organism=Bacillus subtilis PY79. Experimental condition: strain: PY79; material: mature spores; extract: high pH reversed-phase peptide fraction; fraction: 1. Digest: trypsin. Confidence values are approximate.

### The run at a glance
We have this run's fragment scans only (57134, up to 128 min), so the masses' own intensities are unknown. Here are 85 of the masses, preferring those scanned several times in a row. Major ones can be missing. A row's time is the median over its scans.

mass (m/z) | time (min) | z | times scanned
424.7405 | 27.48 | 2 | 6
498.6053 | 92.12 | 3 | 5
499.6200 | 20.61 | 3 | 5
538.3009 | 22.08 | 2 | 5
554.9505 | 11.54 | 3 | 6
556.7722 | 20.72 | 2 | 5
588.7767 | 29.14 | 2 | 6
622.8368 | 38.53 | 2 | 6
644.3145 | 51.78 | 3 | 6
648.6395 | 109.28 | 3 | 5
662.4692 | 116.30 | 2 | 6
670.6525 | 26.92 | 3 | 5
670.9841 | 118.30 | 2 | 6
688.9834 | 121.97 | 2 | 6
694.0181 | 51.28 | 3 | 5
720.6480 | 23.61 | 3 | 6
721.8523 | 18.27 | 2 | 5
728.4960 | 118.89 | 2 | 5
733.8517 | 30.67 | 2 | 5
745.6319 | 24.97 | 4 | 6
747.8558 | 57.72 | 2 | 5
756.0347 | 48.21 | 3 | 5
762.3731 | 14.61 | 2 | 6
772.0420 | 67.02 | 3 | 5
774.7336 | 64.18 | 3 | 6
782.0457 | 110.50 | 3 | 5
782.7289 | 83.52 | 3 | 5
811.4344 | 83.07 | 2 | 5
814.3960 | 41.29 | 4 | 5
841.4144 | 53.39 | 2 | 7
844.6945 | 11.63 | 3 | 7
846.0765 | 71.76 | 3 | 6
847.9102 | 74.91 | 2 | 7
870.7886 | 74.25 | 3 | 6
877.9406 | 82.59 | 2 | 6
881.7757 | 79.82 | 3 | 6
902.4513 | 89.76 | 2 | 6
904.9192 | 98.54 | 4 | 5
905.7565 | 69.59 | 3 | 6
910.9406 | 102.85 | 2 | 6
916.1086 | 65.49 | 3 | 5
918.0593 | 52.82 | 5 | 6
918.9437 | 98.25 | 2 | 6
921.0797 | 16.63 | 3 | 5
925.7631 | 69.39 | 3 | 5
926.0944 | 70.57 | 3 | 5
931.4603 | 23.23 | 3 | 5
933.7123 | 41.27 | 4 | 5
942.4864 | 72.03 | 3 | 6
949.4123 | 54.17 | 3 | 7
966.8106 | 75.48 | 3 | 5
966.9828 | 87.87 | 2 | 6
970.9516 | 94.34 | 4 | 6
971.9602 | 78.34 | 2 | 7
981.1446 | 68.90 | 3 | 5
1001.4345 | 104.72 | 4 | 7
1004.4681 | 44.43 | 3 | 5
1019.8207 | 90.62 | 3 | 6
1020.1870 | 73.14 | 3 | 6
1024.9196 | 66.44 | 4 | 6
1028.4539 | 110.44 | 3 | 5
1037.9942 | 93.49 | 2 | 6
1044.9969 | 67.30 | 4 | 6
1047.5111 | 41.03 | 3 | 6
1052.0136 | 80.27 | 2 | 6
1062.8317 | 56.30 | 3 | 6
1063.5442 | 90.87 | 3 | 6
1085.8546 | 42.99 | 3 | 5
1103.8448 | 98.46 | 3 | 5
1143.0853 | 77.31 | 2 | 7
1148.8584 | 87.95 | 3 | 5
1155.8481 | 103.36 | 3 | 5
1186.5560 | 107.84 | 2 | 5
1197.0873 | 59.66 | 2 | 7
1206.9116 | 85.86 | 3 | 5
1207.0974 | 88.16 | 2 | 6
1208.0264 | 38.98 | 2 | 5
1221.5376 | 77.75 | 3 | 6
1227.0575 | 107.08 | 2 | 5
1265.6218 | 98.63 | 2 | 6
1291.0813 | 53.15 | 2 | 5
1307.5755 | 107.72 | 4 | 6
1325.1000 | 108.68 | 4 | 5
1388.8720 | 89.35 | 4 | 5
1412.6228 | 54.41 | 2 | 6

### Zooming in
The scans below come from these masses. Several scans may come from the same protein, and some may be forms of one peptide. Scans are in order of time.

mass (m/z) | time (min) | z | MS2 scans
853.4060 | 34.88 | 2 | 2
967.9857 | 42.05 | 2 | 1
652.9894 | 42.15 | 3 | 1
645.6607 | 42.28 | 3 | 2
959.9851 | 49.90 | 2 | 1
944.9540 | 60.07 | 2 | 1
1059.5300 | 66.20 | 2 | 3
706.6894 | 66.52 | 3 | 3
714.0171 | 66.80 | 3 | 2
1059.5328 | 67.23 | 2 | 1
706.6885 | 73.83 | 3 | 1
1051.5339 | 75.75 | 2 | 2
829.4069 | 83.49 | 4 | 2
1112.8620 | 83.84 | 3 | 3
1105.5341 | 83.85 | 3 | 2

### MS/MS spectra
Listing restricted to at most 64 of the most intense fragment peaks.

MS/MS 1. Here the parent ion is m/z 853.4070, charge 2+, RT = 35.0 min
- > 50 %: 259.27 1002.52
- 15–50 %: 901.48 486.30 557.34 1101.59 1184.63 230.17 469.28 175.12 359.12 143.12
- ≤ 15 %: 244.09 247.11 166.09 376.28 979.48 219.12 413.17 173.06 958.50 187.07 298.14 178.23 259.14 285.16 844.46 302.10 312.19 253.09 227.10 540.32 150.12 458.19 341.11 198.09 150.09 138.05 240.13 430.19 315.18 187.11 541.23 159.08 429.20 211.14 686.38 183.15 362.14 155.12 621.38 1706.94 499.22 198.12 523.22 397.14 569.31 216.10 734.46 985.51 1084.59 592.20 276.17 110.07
Plausible peptides:
#1 GDADVM(+15.99)VTGGTEAPLTR	confident, 99%
Source protein: 3-oxoacyl-[acyl-carrier-protein] synthase 2 (fabF, O34340)
Matched peaks:
y_1: 175.12
y_2: 276.17
y_4: 486.30
y_5: 557.34
y_6: 686.38
y_8: 844.46
y_9: 901.48
y_10: 1002.52
y_11: 1101.59
b_2: 173.06
b_3: 244.09
b_4: 359.12
b_5: 458.19
y_2-NH3: 259.14
y_4-NH3: 469.28
y_5-NH3: 540.32
y_12-CH4SO: 1184.63
b_4-H2O: 341.11
b_6-CH4SO: 541.23
a_3: 216.10
a_5: 430.19
TG internal: 159.08
PL-CO internal: 183.15
DA internal: 187.07
PL internal: 211.14
VM(+15.99)-CO internal: 219.12
VM(+15.99) internal: 247.11
EAP internal: 298.14
DAD internal: 302.10
PLT internal: 312.19
DVM(+15.99) internal: 362.14

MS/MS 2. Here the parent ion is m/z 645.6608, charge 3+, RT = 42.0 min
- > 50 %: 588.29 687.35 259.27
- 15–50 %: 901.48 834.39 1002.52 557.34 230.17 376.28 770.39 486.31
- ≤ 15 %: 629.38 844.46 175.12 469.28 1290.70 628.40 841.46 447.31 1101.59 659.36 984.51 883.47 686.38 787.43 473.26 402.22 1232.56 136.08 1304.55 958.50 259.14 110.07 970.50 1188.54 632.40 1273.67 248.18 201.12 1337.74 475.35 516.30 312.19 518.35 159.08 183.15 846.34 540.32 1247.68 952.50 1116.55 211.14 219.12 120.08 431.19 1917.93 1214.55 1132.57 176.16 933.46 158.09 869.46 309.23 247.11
Relative to scan 1, this peptide measures about 229.16 Da heavier. Shared peaks include that scan's y_1, y_4, y_5, y_6, y_8, y_9, y_10 and y_11. Moved by the same mass: that scan's b_2 to 402.22, b_3 to 473.26, b_4 to 588.29, b_5 to 687.35.
Plausible peptides:
#1 (+229.16)-GDADVM(+15.99)VTGGTEAPLTR	confident, 99%
Source protein: 3-oxoacyl-[acyl-carrier-protein] synthase 2 (fabF, O34340)
Matched peaks:
y_1: 175.12
y_4: 486.31
y_5: 557.34
y_6: 686.38
y_7: 787.43
y_8: 844.46
y_9: 901.48
y_10: 1002.52
y_11: 1101.59
b_2: 402.22
b_3: 473.26
b_4: 588.29
b_5: 687.35
b_6: 834.39
b_7: 933.46
y_1-NH3: 158.09
y_2-NH3: 259.14
y_4-NH3: 469.28
y_5-NH3: 540.32
y_9-H2O: 883.47
y_10-H2O: 984.51
b_6-CH4SO: 770.39
b_7-CH4SO: 869.46
b_8-CH4SO: 970.50
a_5: 659.36
TG internal: 159.08
PL-CO internal: 183.15
VT internal: 201.12
PL internal: 211.14
VM(+15.99)-CO internal: 219.12
VM(+15.99) internal: 247.11
PLT internal: 312.19
tag ion: 230.17

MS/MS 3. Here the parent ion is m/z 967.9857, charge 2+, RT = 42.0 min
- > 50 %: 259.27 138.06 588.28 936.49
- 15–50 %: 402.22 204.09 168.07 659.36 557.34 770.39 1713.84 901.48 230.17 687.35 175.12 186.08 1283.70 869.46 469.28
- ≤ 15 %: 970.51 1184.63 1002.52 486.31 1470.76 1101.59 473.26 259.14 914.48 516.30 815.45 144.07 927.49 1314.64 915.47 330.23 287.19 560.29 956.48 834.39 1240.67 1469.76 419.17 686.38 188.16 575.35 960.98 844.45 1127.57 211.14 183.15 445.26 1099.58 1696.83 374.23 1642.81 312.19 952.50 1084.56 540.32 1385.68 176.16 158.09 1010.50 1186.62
Same neutral mass as scan 2, in a different charge state and at about the same time. The peaks in common include that scan's y_1, y_4, y_5, y_6, y_8, y_9, y_10 and y_11.
Plausible peptides:
#1 (+229.16)-GDADVM(+15.99)VTGGTEAPLTR	confident, 99%
Source protein: 3-oxoacyl-[acyl-carrier-protein] synthase 2 (fabF, O34340)
Matched peaks:
y_1: 175.12
y_4: 486.31
y_5: 557.34
y_6: 686.38
y_8: 844.45
y_9: 901.48
y_10: 1002.52
y_11: 1101.59
b_1: 287.19
b_2: 402.22
b_3: 473.26
b_4: 588.28
b_5: 687.35
b_6: 834.39
y_1-NH3: 158.09
y_2-NH3: 259.14
y_4-NH3: 469.28
y_5-NH3: 540.32
y_11-NH3: 1084.56
y_12-CH4SO: 1184.63
y_13-CH4SO: 1283.70
y_15-CH4SO: 1469.76
b_6-CH4SO: 770.39
b_7-CH4SO: 869.46
b_8-CH4SO: 970.51
b_12-CH4SO: 1314.64
b_13-CH4SO: 1385.68
a_2: 374.23
a_3: 445.26
a_4: 560.29
a_5: 659.36
PLT internal: 312.19
tag ion: 230.17

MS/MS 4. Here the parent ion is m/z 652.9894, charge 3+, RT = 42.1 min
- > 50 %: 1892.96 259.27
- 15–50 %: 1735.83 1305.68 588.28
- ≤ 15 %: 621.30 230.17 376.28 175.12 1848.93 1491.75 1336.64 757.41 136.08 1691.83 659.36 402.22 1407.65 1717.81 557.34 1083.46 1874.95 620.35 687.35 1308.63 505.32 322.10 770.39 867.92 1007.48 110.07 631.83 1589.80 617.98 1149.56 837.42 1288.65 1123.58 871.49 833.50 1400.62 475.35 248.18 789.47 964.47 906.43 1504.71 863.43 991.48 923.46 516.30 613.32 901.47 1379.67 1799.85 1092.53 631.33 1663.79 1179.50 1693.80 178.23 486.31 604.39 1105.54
Plausible peptides:
#1 (+229.16)-GDADVM(+15.99)VTGGTEAPLTR with a sodium ion in place of a proton (+21.982 Da) (unlocalised)	tentative, 40%
Source protein: 3-oxoacyl-[acyl-carrier-protein] synthase 2 (fabF, O34340), if the peptide is right
Matched peaks:
y_1: 175.12
y_4: 486.31
y_5: 557.34
y_9: 923.46
y_11: 1123.58
b_2: 402.22
b_4: 588.28
b_5: 687.35
b_12: 1400.62
y_9-NH3: 906.43
y_10-NH3: 1007.48
y_13-CH4SO: 1305.68
y_15-CH4SO: 1491.75
b_6-CH4SO: 770.39
b_14-CH4SO: 1504.71
b_15-H2O: 1663.79
a_5: 659.36
tag ion: 230.17

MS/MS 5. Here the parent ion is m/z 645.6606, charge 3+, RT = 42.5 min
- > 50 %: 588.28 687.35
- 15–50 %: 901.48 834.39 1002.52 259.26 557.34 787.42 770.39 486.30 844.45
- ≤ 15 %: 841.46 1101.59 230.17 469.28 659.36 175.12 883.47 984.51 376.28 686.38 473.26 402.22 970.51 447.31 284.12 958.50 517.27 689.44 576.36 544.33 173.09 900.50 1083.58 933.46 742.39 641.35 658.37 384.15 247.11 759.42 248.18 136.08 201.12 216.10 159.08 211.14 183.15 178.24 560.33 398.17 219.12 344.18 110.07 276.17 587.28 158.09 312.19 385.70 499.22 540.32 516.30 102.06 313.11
The same precursor as scan 2. Shared peaks include that scan's y_1, y_4, y_5, y_6, y_8, y_9, y_10 and y_11.
Plausible peptides:
#1 (+229.16)-GDADVM(+15.99)VTGGTEAPLTR	confident, 99%
Source protein: 3-oxoacyl-[acyl-carrier-protein] synthase 2 (fabF, O34340)
Matched peaks:
y_1: 175.12
y_2: 276.17
y_4: 486.30
y_5: 557.34
y_6: 686.38
y_8: 844.45
y_9: 901.48
y_10: 1002.52
y_11: 1101.59
b_2: 402.22
b_3: 473.26
b_4: 588.28
b_5: 687.35
b_6: 834.39
b_7: 933.46
y_1-NH3: 158.09
y_4-NH3: 469.28
y_5-NH3: 540.32
y_9-H2O: 883.47
y_10-H2O: 984.51
y_11-H2O: 1083.58
b_6-CH4SO: 770.39
b_8-CH4SO: 970.51
a_5: 659.36
TG internal: 159.08
PL-CO internal: 183.15
VT internal: 201.12
PL internal: 211.14
TGG internal: 216.10
VM(+15.99)-CO internal: 219.12
VM(+15.99) internal: 247.11
PLT internal: 312.19
imm. E: 102.06
tag ion: 230.17

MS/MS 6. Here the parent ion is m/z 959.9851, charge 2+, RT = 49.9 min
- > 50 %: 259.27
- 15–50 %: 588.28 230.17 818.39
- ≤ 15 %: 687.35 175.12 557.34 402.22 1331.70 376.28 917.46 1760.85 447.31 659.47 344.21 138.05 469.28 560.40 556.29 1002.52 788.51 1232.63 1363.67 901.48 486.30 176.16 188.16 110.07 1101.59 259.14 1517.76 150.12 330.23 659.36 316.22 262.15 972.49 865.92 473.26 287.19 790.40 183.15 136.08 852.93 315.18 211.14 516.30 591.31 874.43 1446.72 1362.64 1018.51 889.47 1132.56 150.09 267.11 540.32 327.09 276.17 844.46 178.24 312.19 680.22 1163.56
Compared with scan 3, the neutral mass is about 16.00 Da lighter. The peaks in common include scan 3's b_5, y_1, y_4, y_5, y_8, y_9, y_10 and y_11. Moved by the same mass: scan 3's b_6 to 818.39.
Plausible peptides:
#1 (+229.16)-GDADVMVTGGTEAPLTR	fairly confident, 90%
Source protein: 3-oxoacyl-[acyl-carrier-protein] synthase 2 (fabF, O34340)
Matched peaks:
y_1: 175.12
y_2: 276.17
y_4: 486.30
y_5: 557.34
y_8: 844.46
y_9: 901.48
y_10: 1002.52
y_11: 1101.59
y_12: 1232.63
y_13: 1331.70
y_14: 1446.72
y_15: 1517.76
b_1: 287.19
b_2: 402.22
b_3: 473.26
b_4: 588.28
b_5: 687.35
b_6: 818.39
b_7: 917.46
b_8: 1018.51
b_10: 1132.56
b_12: 1362.64
y_2-NH3: 259.14
y_4-NH3: 469.28
y_5-NH3: 540.32
a_5: 659.36
a_6: 790.40
a_7: 889.47
PL-CO internal: 183.15
PL internal: 211.14
PLT internal: 312.19
tag ion: 230.17

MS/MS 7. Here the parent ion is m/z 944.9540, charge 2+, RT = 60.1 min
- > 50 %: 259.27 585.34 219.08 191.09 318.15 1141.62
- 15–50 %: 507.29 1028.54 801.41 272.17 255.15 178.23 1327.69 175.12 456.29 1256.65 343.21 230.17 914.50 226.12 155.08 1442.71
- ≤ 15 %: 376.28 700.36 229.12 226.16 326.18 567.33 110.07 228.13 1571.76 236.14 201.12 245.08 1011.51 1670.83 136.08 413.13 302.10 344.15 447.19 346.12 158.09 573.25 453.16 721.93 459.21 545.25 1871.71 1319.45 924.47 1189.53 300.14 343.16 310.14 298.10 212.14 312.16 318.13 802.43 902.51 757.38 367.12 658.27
Plausible peptides:
#1 M(+15.99)AVEDADLNITDEIAPR	confident, 99%
Source protein: 3-oxoacyl-[acyl-carrier-protein] synthase 2 (fabF, O34340)
Matched peaks:
y_1: 175.12
y_2: 272.17
y_3: 343.21
y_4: 456.29
y_5: 585.34
y_6: 700.36
y_7: 801.41
y_8: 914.50
y_9: 1028.54
y_10: 1141.62
y_11: 1256.65
y_12: 1327.69
y_13: 1442.71
y_14: 1571.76
y_15: 1670.83
b_2: 219.08
b_3: 318.15
b_4: 447.19
y_1-NH3: 158.09
y_2-NH3: 255.15
y_3-NH3: 326.18
y_5-H2O: 567.33
y_9-NH3: 1011.51
b_2-CH4SO: 155.08
b_3-H2O: 300.14
a_2: 191.09
VE-CO internal: 201.12
LN internal: 228.13
VE internal: 229.12
ED internal: 245.08
DAD internal: 302.10
DLN internal: 343.16
VED internal: 344.15
TDE internal: 346.12
ITDE internal: 459.21

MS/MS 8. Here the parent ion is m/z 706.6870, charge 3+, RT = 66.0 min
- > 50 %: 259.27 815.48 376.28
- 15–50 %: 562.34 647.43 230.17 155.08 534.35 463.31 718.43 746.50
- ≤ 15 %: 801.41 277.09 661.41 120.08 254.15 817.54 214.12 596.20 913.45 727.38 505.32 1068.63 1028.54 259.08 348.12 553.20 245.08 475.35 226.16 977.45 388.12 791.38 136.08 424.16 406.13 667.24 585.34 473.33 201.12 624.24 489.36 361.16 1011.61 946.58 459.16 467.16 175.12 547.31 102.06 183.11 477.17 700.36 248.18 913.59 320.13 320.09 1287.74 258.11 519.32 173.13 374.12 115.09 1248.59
Compared with scan 7, this peptide measures about 229.15 Da heavier. Shared peaks include scan 7's y_1, y_5, y_6, y_7 and y_9.
Plausible peptides:
#1 (+229.16)-M(+15.99)AVEDADLNITDEIAPR	fairly confident, 90%
Source protein: 3-oxoacyl-[acyl-carrier-protein] synthase 2 (fabF, O34340)
Matched peaks:
y_1: 175.12
y_5: 585.34
y_6: 700.36
y_7: 801.41
y_9: 1028.54
b_3: 547.31
b_5: 791.38
b_7: 977.45
b_5-CH4SO: 727.38
b_7-CH4SO: 913.45
a_3: 519.32
imm. E: 102.06
tag ion: 230.17

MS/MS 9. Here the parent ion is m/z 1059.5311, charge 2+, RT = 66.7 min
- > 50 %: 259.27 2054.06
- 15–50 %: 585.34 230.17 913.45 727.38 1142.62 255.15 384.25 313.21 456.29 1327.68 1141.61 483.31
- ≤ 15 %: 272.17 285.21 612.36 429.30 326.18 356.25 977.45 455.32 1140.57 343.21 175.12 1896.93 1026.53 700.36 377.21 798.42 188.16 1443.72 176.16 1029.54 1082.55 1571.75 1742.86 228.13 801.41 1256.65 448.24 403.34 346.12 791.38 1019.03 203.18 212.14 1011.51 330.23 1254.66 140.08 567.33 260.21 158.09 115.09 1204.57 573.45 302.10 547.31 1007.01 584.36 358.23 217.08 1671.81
The same neutral mass as scan 8, in a different charge state. Recurring here: scan 8's b_3, b_5, b_7, y_1, y_5, y_6 and y_7.
Plausible peptides:
#1 (+229.16)-M(+15.99)AVEDADLNITDEIAPR	confident, 99%
Source protein: 3-oxoacyl-[acyl-carrier-protein] synthase 2 (fabF, O34340)
Matched peaks:
y_1: 175.12
y_2: 272.17
y_3: 343.21
y_4: 456.29
y_5: 585.34
y_6: 700.36
y_7: 801.41
y_11: 1256.65
y_12: 1327.68
y_14: 1571.75
b_1: 377.21
b_2: 448.24
b_3: 547.31
b_5: 791.38
b_7: 977.45
b_9: 1204.57
y_1-NH3: 158.09
y_2-NH3: 255.15
y_3-NH3: 326.18
y_5-H2O: 567.33
y_9-NH3: 1011.51
b_2-CH4SO: 384.25
b_3-CH4SO: 483.31
b_4-CH4SO: 612.36
b_5-CH4SO: 727.38
b_6-CH4SO: 798.42
b_7-CH4SO: 913.45
b_8-CH4SO: 1026.53
b_9-CH4SO: 1140.57
DAD internal: 302.10
TDE internal: 346.12
tag ion: 230.17

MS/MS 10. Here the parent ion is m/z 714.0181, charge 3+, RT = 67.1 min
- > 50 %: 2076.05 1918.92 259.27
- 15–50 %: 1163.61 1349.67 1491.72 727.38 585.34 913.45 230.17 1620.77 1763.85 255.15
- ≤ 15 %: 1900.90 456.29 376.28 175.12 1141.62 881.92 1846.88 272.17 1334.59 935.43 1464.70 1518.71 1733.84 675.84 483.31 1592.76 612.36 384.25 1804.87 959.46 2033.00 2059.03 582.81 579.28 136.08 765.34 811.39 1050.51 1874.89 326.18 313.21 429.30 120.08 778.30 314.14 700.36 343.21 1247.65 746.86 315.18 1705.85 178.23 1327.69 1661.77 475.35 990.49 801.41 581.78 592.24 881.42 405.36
Relative to scan 9, this peptide measures about 21.98 Da heavier. The peaks in common include scan 9's y_1, y_2, y_3, y_4, y_5, y_6 and y_7. Moved by the same mass: scan 9's y_12 to 1349.67.
Plausible peptides:
#1 (+229.16)-M(+15.99)AVEDADLNITDEIAPR + a sodium ion in place of a proton (+21.982 Da) (site open)	fairly confident, 90%
Source protein: 3-oxoacyl-[acyl-carrier-protein] synthase 2 (fabF, O34340)
Matched peaks:
y_1: 175.12
y_2: 272.17
y_3: 343.21
y_4: 456.29
y_5: 585.34
y_6: 700.36
y_7: 801.41
y_10: 1141.62
y_12: 1349.67
y_13: 1464.70
y_16: 1763.85
y_2-NH3: 255.15
y_3-NH3: 326.18
b_2-CH4SO: 384.25
b_3-CH4SO: 483.31
b_4-CH4SO: 612.36
b_5-CH4SO: 727.38
b_7-CH4SO: 935.43
b_12-CH4SO: 1491.72
b_13-CH4SO: 1620.77
b_14-CH4SO: 1733.84
b_15-CH4SO: 1804.87
tag ion: 230.17

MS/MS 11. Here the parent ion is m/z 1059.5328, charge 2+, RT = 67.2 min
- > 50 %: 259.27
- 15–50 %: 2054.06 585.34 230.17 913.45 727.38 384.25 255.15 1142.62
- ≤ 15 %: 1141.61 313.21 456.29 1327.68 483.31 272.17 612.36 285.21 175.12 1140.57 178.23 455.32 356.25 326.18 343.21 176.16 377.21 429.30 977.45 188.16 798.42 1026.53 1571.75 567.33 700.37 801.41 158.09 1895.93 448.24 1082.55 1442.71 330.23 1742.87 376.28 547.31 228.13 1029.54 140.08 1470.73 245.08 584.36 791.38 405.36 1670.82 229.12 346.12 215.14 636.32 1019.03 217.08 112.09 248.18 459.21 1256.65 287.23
The same precursor as scan 9. The peaks in common include scan 9's y_3, y_4, y_5, y_6, y_7, y_11, y_12 and y_14.
Plausible peptides:
#1 (+229.16)-M(+15.99)AVEDADLNITDEIAPR	confident, 99%
Source protein: 3-oxoacyl-[acyl-carrier-protein] synthase 2 (fabF, O34340)
Matched peaks:
y_1: 175.12
y_2: 272.17
y_3: 343.21
y_4: 456.29
y_5: 585.34
y_6: 700.37
y_7: 801.41
y_11: 1256.65
y_12: 1327.68
y_13: 1442.71
y_14: 1571.75
y_15: 1670.82
b_1: 377.21
b_2: 448.24
b_3: 547.31
b_5: 791.38
b_7: 977.45
y_1-NH3: 158.09
y_2-NH3: 255.15
y_3-NH3: 326.18
y_5-H2O: 567.33
b_2-CH4SO: 384.25
b_3-CH4SO: 483.31
b_4-CH4SO: 612.36
b_5-CH4SO: 727.38
b_6-CH4SO: 798.42
b_7-CH4SO: 913.45
b_8-CH4SO: 1026.53
b_9-CH4SO: 1140.57
TDE internal: 346.12
ITDE internal: 459.21
imm. R-NH3: 112.09
tag ion: 230.17

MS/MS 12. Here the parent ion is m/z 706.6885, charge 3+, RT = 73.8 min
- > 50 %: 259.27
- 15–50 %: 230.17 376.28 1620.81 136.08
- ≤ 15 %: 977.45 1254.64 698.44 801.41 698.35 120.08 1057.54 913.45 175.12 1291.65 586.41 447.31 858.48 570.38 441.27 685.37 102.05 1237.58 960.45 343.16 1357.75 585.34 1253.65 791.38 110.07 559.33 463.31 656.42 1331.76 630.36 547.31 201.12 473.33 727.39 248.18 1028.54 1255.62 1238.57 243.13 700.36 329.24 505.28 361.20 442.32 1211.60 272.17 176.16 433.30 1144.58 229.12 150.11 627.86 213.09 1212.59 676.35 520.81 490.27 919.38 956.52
Same neutral mass as scan 9, in a different charge state, but 7 min later. Shared peaks include scan 9's b_3, b_5, b_7, y_1, y_2, y_5, y_6 and y_7.
Plausible peptides:
#1 (+229.16)-M(+15.99)AVEDADLNITDEIAPR	fairly confident, 90%
Source protein: 3-oxoacyl-[acyl-carrier-protein] synthase 2 (fabF, O34340)
Matched peaks:
y_1: 175.12
y_2: 272.17
y_5: 585.34
y_6: 700.36
y_7: 801.41
y_9: 1028.54
b_3: 547.31
b_4: 676.35
b_5: 791.38
b_7: 977.45
b_5-CH4SO: 727.39
b_7-CH4SO: 913.45
imm. E: 102.05
tag ion: 230.17

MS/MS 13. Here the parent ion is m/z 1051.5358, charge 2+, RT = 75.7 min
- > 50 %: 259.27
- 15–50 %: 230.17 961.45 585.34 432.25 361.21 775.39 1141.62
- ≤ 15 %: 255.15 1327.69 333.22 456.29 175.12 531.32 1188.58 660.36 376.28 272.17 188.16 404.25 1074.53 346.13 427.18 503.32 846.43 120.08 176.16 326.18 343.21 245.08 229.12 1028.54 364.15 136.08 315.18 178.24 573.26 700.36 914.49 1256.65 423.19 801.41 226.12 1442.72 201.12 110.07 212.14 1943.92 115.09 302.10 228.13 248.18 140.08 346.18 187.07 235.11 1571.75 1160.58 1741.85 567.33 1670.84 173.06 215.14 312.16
Relative to scan 8, the neutral mass is about 15.98 Da lighter. The peaks in common include scan 8's y_1, y_5, y_6, y_7 and y_9. Moved by the same mass: scan 8's b_3 to 531.32, b_5 to 775.39, b_7 to 961.45.
Plausible peptides:
#1 (+229.16)-MAVEDADLNITDEIAPR	confident, 99%
Source protein: 3-oxoacyl-[acyl-carrier-protein] synthase 2 (fabF, O34340)
Matched peaks:
y_1: 175.12
y_2: 272.17
y_3: 343.21
y_4: 456.29
y_5: 585.34
y_6: 700.36
y_7: 801.41
y_8: 914.49
y_9: 1028.54
y_10: 1141.62
y_11: 1256.65
y_12: 1327.69
y_13: 1442.72
y_14: 1571.75
y_15: 1670.84
y_16: 1741.85
b_1: 361.21
b_2: 432.25
b_3: 531.32
b_4: 660.36
b_5: 775.39
b_6: 846.43
b_7: 961.45
b_8: 1074.53
b_9: 1188.58
y_2-NH3: 255.15
y_3-NH3: 326.18
y_5-H2O: 567.33
a_1: 333.22
a_2: 404.25
a_3: 503.32
a_9: 1160.58
DA internal: 187.07
VE-CO internal: 201.12
IT internal: 215.14
LN internal: 228.13
VE internal: 229.12
ED internal: 245.08
DAD internal: 302.10
TDE internal: 346.13
tag ion: 230.17

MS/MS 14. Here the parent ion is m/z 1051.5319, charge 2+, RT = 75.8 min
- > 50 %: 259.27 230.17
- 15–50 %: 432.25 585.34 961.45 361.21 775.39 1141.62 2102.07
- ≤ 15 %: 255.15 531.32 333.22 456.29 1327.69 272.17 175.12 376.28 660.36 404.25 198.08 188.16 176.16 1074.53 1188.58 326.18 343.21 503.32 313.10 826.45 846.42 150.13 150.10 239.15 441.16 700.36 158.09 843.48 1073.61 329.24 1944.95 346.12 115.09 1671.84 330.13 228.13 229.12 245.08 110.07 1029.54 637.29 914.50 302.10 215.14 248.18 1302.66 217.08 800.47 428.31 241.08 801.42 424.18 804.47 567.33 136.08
Same precursor as scan 13 and at about the same time. The peaks in common include scan 13's y_3, y_4, y_5, y_6, y_7, y_8, y_10 and y_12.
Plausible peptides:
#1 (+229.16)-MAVEDADLNITDEIAPR	confident, 99%
Source protein: 3-oxoacyl-[acyl-carrier-protein] synthase 2 (fabF, O34340)
Matched peaks:
y_1: 175.12
y_2: 272.17
y_3: 343.21
y_4: 456.29
y_5: 585.34
y_6: 700.36
y_7: 801.42
y_8: 914.50
y_10: 1141.62
y_12: 1327.69
b_1: 361.21
b_2: 432.25
b_3: 531.32
b_4: 660.36
b_5: 775.39
b_6: 846.42
b_7: 961.45
b_8: 1074.53
b_9: 1188.58
y_1-NH3: 158.09
y_2-NH3: 255.15
y_3-NH3: 326.18
y_5-H2O: 567.33
a_1: 333.22
a_2: 404.25
a_3: 503.32
p: 2102.07
IT internal: 215.14
TD internal: 217.08
LN internal: 228.13
VE internal: 229.12
ED internal: 245.08
DAD internal: 302.10
TDE internal: 346.12
tag ion: 230.17

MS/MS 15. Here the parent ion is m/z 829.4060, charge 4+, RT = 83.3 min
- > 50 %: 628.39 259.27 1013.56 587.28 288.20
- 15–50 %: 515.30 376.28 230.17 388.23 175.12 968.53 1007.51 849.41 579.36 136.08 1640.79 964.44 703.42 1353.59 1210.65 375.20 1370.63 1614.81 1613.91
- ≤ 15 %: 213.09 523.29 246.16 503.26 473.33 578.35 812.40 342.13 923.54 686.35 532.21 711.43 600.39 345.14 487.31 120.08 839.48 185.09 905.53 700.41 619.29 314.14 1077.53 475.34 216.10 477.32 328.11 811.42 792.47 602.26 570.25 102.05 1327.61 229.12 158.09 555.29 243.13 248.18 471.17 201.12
Plausible peptides:
#1 (+229.16)-EGVIPPTINIQTPDEEC(+57.02)DLDYVPDEAR	fairly confident, 90%
Source protein: 3-oxoacyl-[acyl-carrier-protein] synthase 2 (fabF, O34340)
Matched peaks:
y_1: 175.12
y_2: 246.16
y_3: 375.20
y_5: 587.28
y_6: 686.35
y_7: 849.41
y_8: 964.44
y_9: 1077.53
b_3: 515.30
b_4: 628.39
b_7: 923.54
y_1-NH3: 158.09
y_5-NH3: 570.25
b_7-H2O: 905.53
a_3: 487.31
a_4: 600.39
TPD internal: 314.14
PDE internal: 342.13
PDEE internal: 471.17
PPTIN internal: 523.29
imm. E: 102.05
imm. Y: 136.08
tag ion: 230.17

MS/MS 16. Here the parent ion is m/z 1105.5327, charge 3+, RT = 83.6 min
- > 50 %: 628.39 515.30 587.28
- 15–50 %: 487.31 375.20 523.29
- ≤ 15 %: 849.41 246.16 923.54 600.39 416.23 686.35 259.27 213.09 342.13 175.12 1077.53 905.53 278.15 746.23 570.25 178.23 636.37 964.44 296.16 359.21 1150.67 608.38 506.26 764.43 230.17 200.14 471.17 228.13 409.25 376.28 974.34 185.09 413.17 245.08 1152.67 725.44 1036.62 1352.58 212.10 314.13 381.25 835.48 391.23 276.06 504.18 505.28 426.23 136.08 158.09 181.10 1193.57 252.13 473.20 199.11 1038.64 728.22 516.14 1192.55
The same neutral mass as scan 15, at another charge and at about the same time. Shared peaks include that scan's y_1, y_2, y_3, y_5, y_6, y_7, y_8 and y_9.
Plausible peptides:
#1 (+229.16)-EGVIPPTINIQTPDEEC(+57.02)DLDYVPDEAR	confident, 99%
Source protein: 3-oxoacyl-[acyl-carrier-protein] synthase 2 (fabF, O34340)
Matched peaks:
y_1: 175.12
y_2: 246.16
y_3: 375.20
y_5: 587.28
y_6: 686.35
y_7: 849.41
y_8: 964.44
y_9: 1077.53
y_10: 1192.55
y_11: 1352.58
b_1: 359.21
b_2: 416.23
b_3: 515.30
b_4: 628.39
b_5: 725.44
b_7: 923.54
b_8: 1036.62
b_9: 1150.67
y_1-NH3: 158.09
y_4-NH3: 473.20
y_5-NH3: 570.25
b_7-H2O: 905.53
a_3: 487.31
a_4: 600.39
PT-H2O internal: 181.10
PD-CO internal: 185.09
PT internal: 199.11
IN-CO internal: 200.14
PD internal: 213.09
IN internal: 228.13
DE internal: 245.08
C(+57.02)D internal: 276.06
PPT-H2O internal: 278.15
PPT internal: 296.16
TPD internal: 314.13
PDE internal: 342.13
IPPT internal: 409.25
PDEA internal: 413.17
PTIN internal: 426.23
PDEE internal: 471.17
C(+57.02)DLD internal: 504.18
PPTIN internal: 523.29
PPTINI internal: 636.37
PDEEC(+57.02)D internal: 746.23
imm. Y: 136.08
tag ion: 230.17
y_10 M+1: 1193.57

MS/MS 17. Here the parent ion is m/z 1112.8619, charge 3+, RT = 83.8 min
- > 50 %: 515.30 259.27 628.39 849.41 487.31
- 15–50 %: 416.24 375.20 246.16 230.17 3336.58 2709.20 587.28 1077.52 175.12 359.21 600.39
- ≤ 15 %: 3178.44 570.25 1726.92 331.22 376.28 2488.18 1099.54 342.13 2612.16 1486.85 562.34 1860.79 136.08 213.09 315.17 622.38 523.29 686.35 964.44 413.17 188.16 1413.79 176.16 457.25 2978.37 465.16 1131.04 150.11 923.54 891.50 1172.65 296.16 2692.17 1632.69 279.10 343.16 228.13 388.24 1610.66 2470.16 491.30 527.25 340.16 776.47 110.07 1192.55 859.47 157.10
Plausible peptides: not identified

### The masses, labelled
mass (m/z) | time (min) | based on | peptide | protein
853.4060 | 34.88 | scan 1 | GDADVM(+15.99)VTGGTEAPLTR | fabF
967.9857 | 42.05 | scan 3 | (+229.16)-GDADVM(+15.99)VTGGTEAPLTR | fabF
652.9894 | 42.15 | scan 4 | (+229.16)-GDADVM(+15.99)VTGGTEAPLTR plus a sodium ion in place of a proton (+21.982 Da), site not determined (only a guess) | fabF, if the peptide is right
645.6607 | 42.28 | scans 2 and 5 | (+229.16)-GDADVM(+15.99)VTGGTEAPLTR | fabF
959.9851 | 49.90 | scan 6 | (+229.16)-GDADVMVTGGTEAPLTR | fabF
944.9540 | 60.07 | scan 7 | M(+15.99)AVEDADLNITDEIAPR | fabF
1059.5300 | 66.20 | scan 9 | (+229.16)-M(+15.99)AVEDADLNITDEIAPR | fabF
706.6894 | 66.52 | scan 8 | (+229.16)-M(+15.99)AVEDADLNITDEIAPR | fabF
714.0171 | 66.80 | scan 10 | (+229.16)-M(+15.99)AVEDADLNITDEIAPR and a sodium ion in place of a proton (+21.982 Da), position not fixed by the fragments | fabF
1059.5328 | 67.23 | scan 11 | (+229.16)-M(+15.99)AVEDADLNITDEIAPR | fabF
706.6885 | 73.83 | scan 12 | (+229.16)-M(+15.99)AVEDADLNITDEIAPR | fabF
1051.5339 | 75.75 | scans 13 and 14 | (+229.16)-MAVEDADLNITDEIAPR | fabF
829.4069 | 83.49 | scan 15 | (+229.16)-EGVIPPTINIQTPDEEC(+57.02)DLDYVPDEAR | fabF
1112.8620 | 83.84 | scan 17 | unassigned | -
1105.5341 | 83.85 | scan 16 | (+229.16)-EGVIPPTINIQTPDEEC(+57.02)DLDYVPDEAR | fabF

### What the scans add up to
- Scans 1, 2, 3, 5, 6, 7, 8, 9, 10, 11, 12, 13, 14, 15 and 16: 3 peptides of 3-oxoacyl-[acyl-carrier-protein] synthase 2 (fabF, O34340). These scans cover residues 84-100, 181-197 and 359-385 of its 413 residues. Scan 4 may belong here too.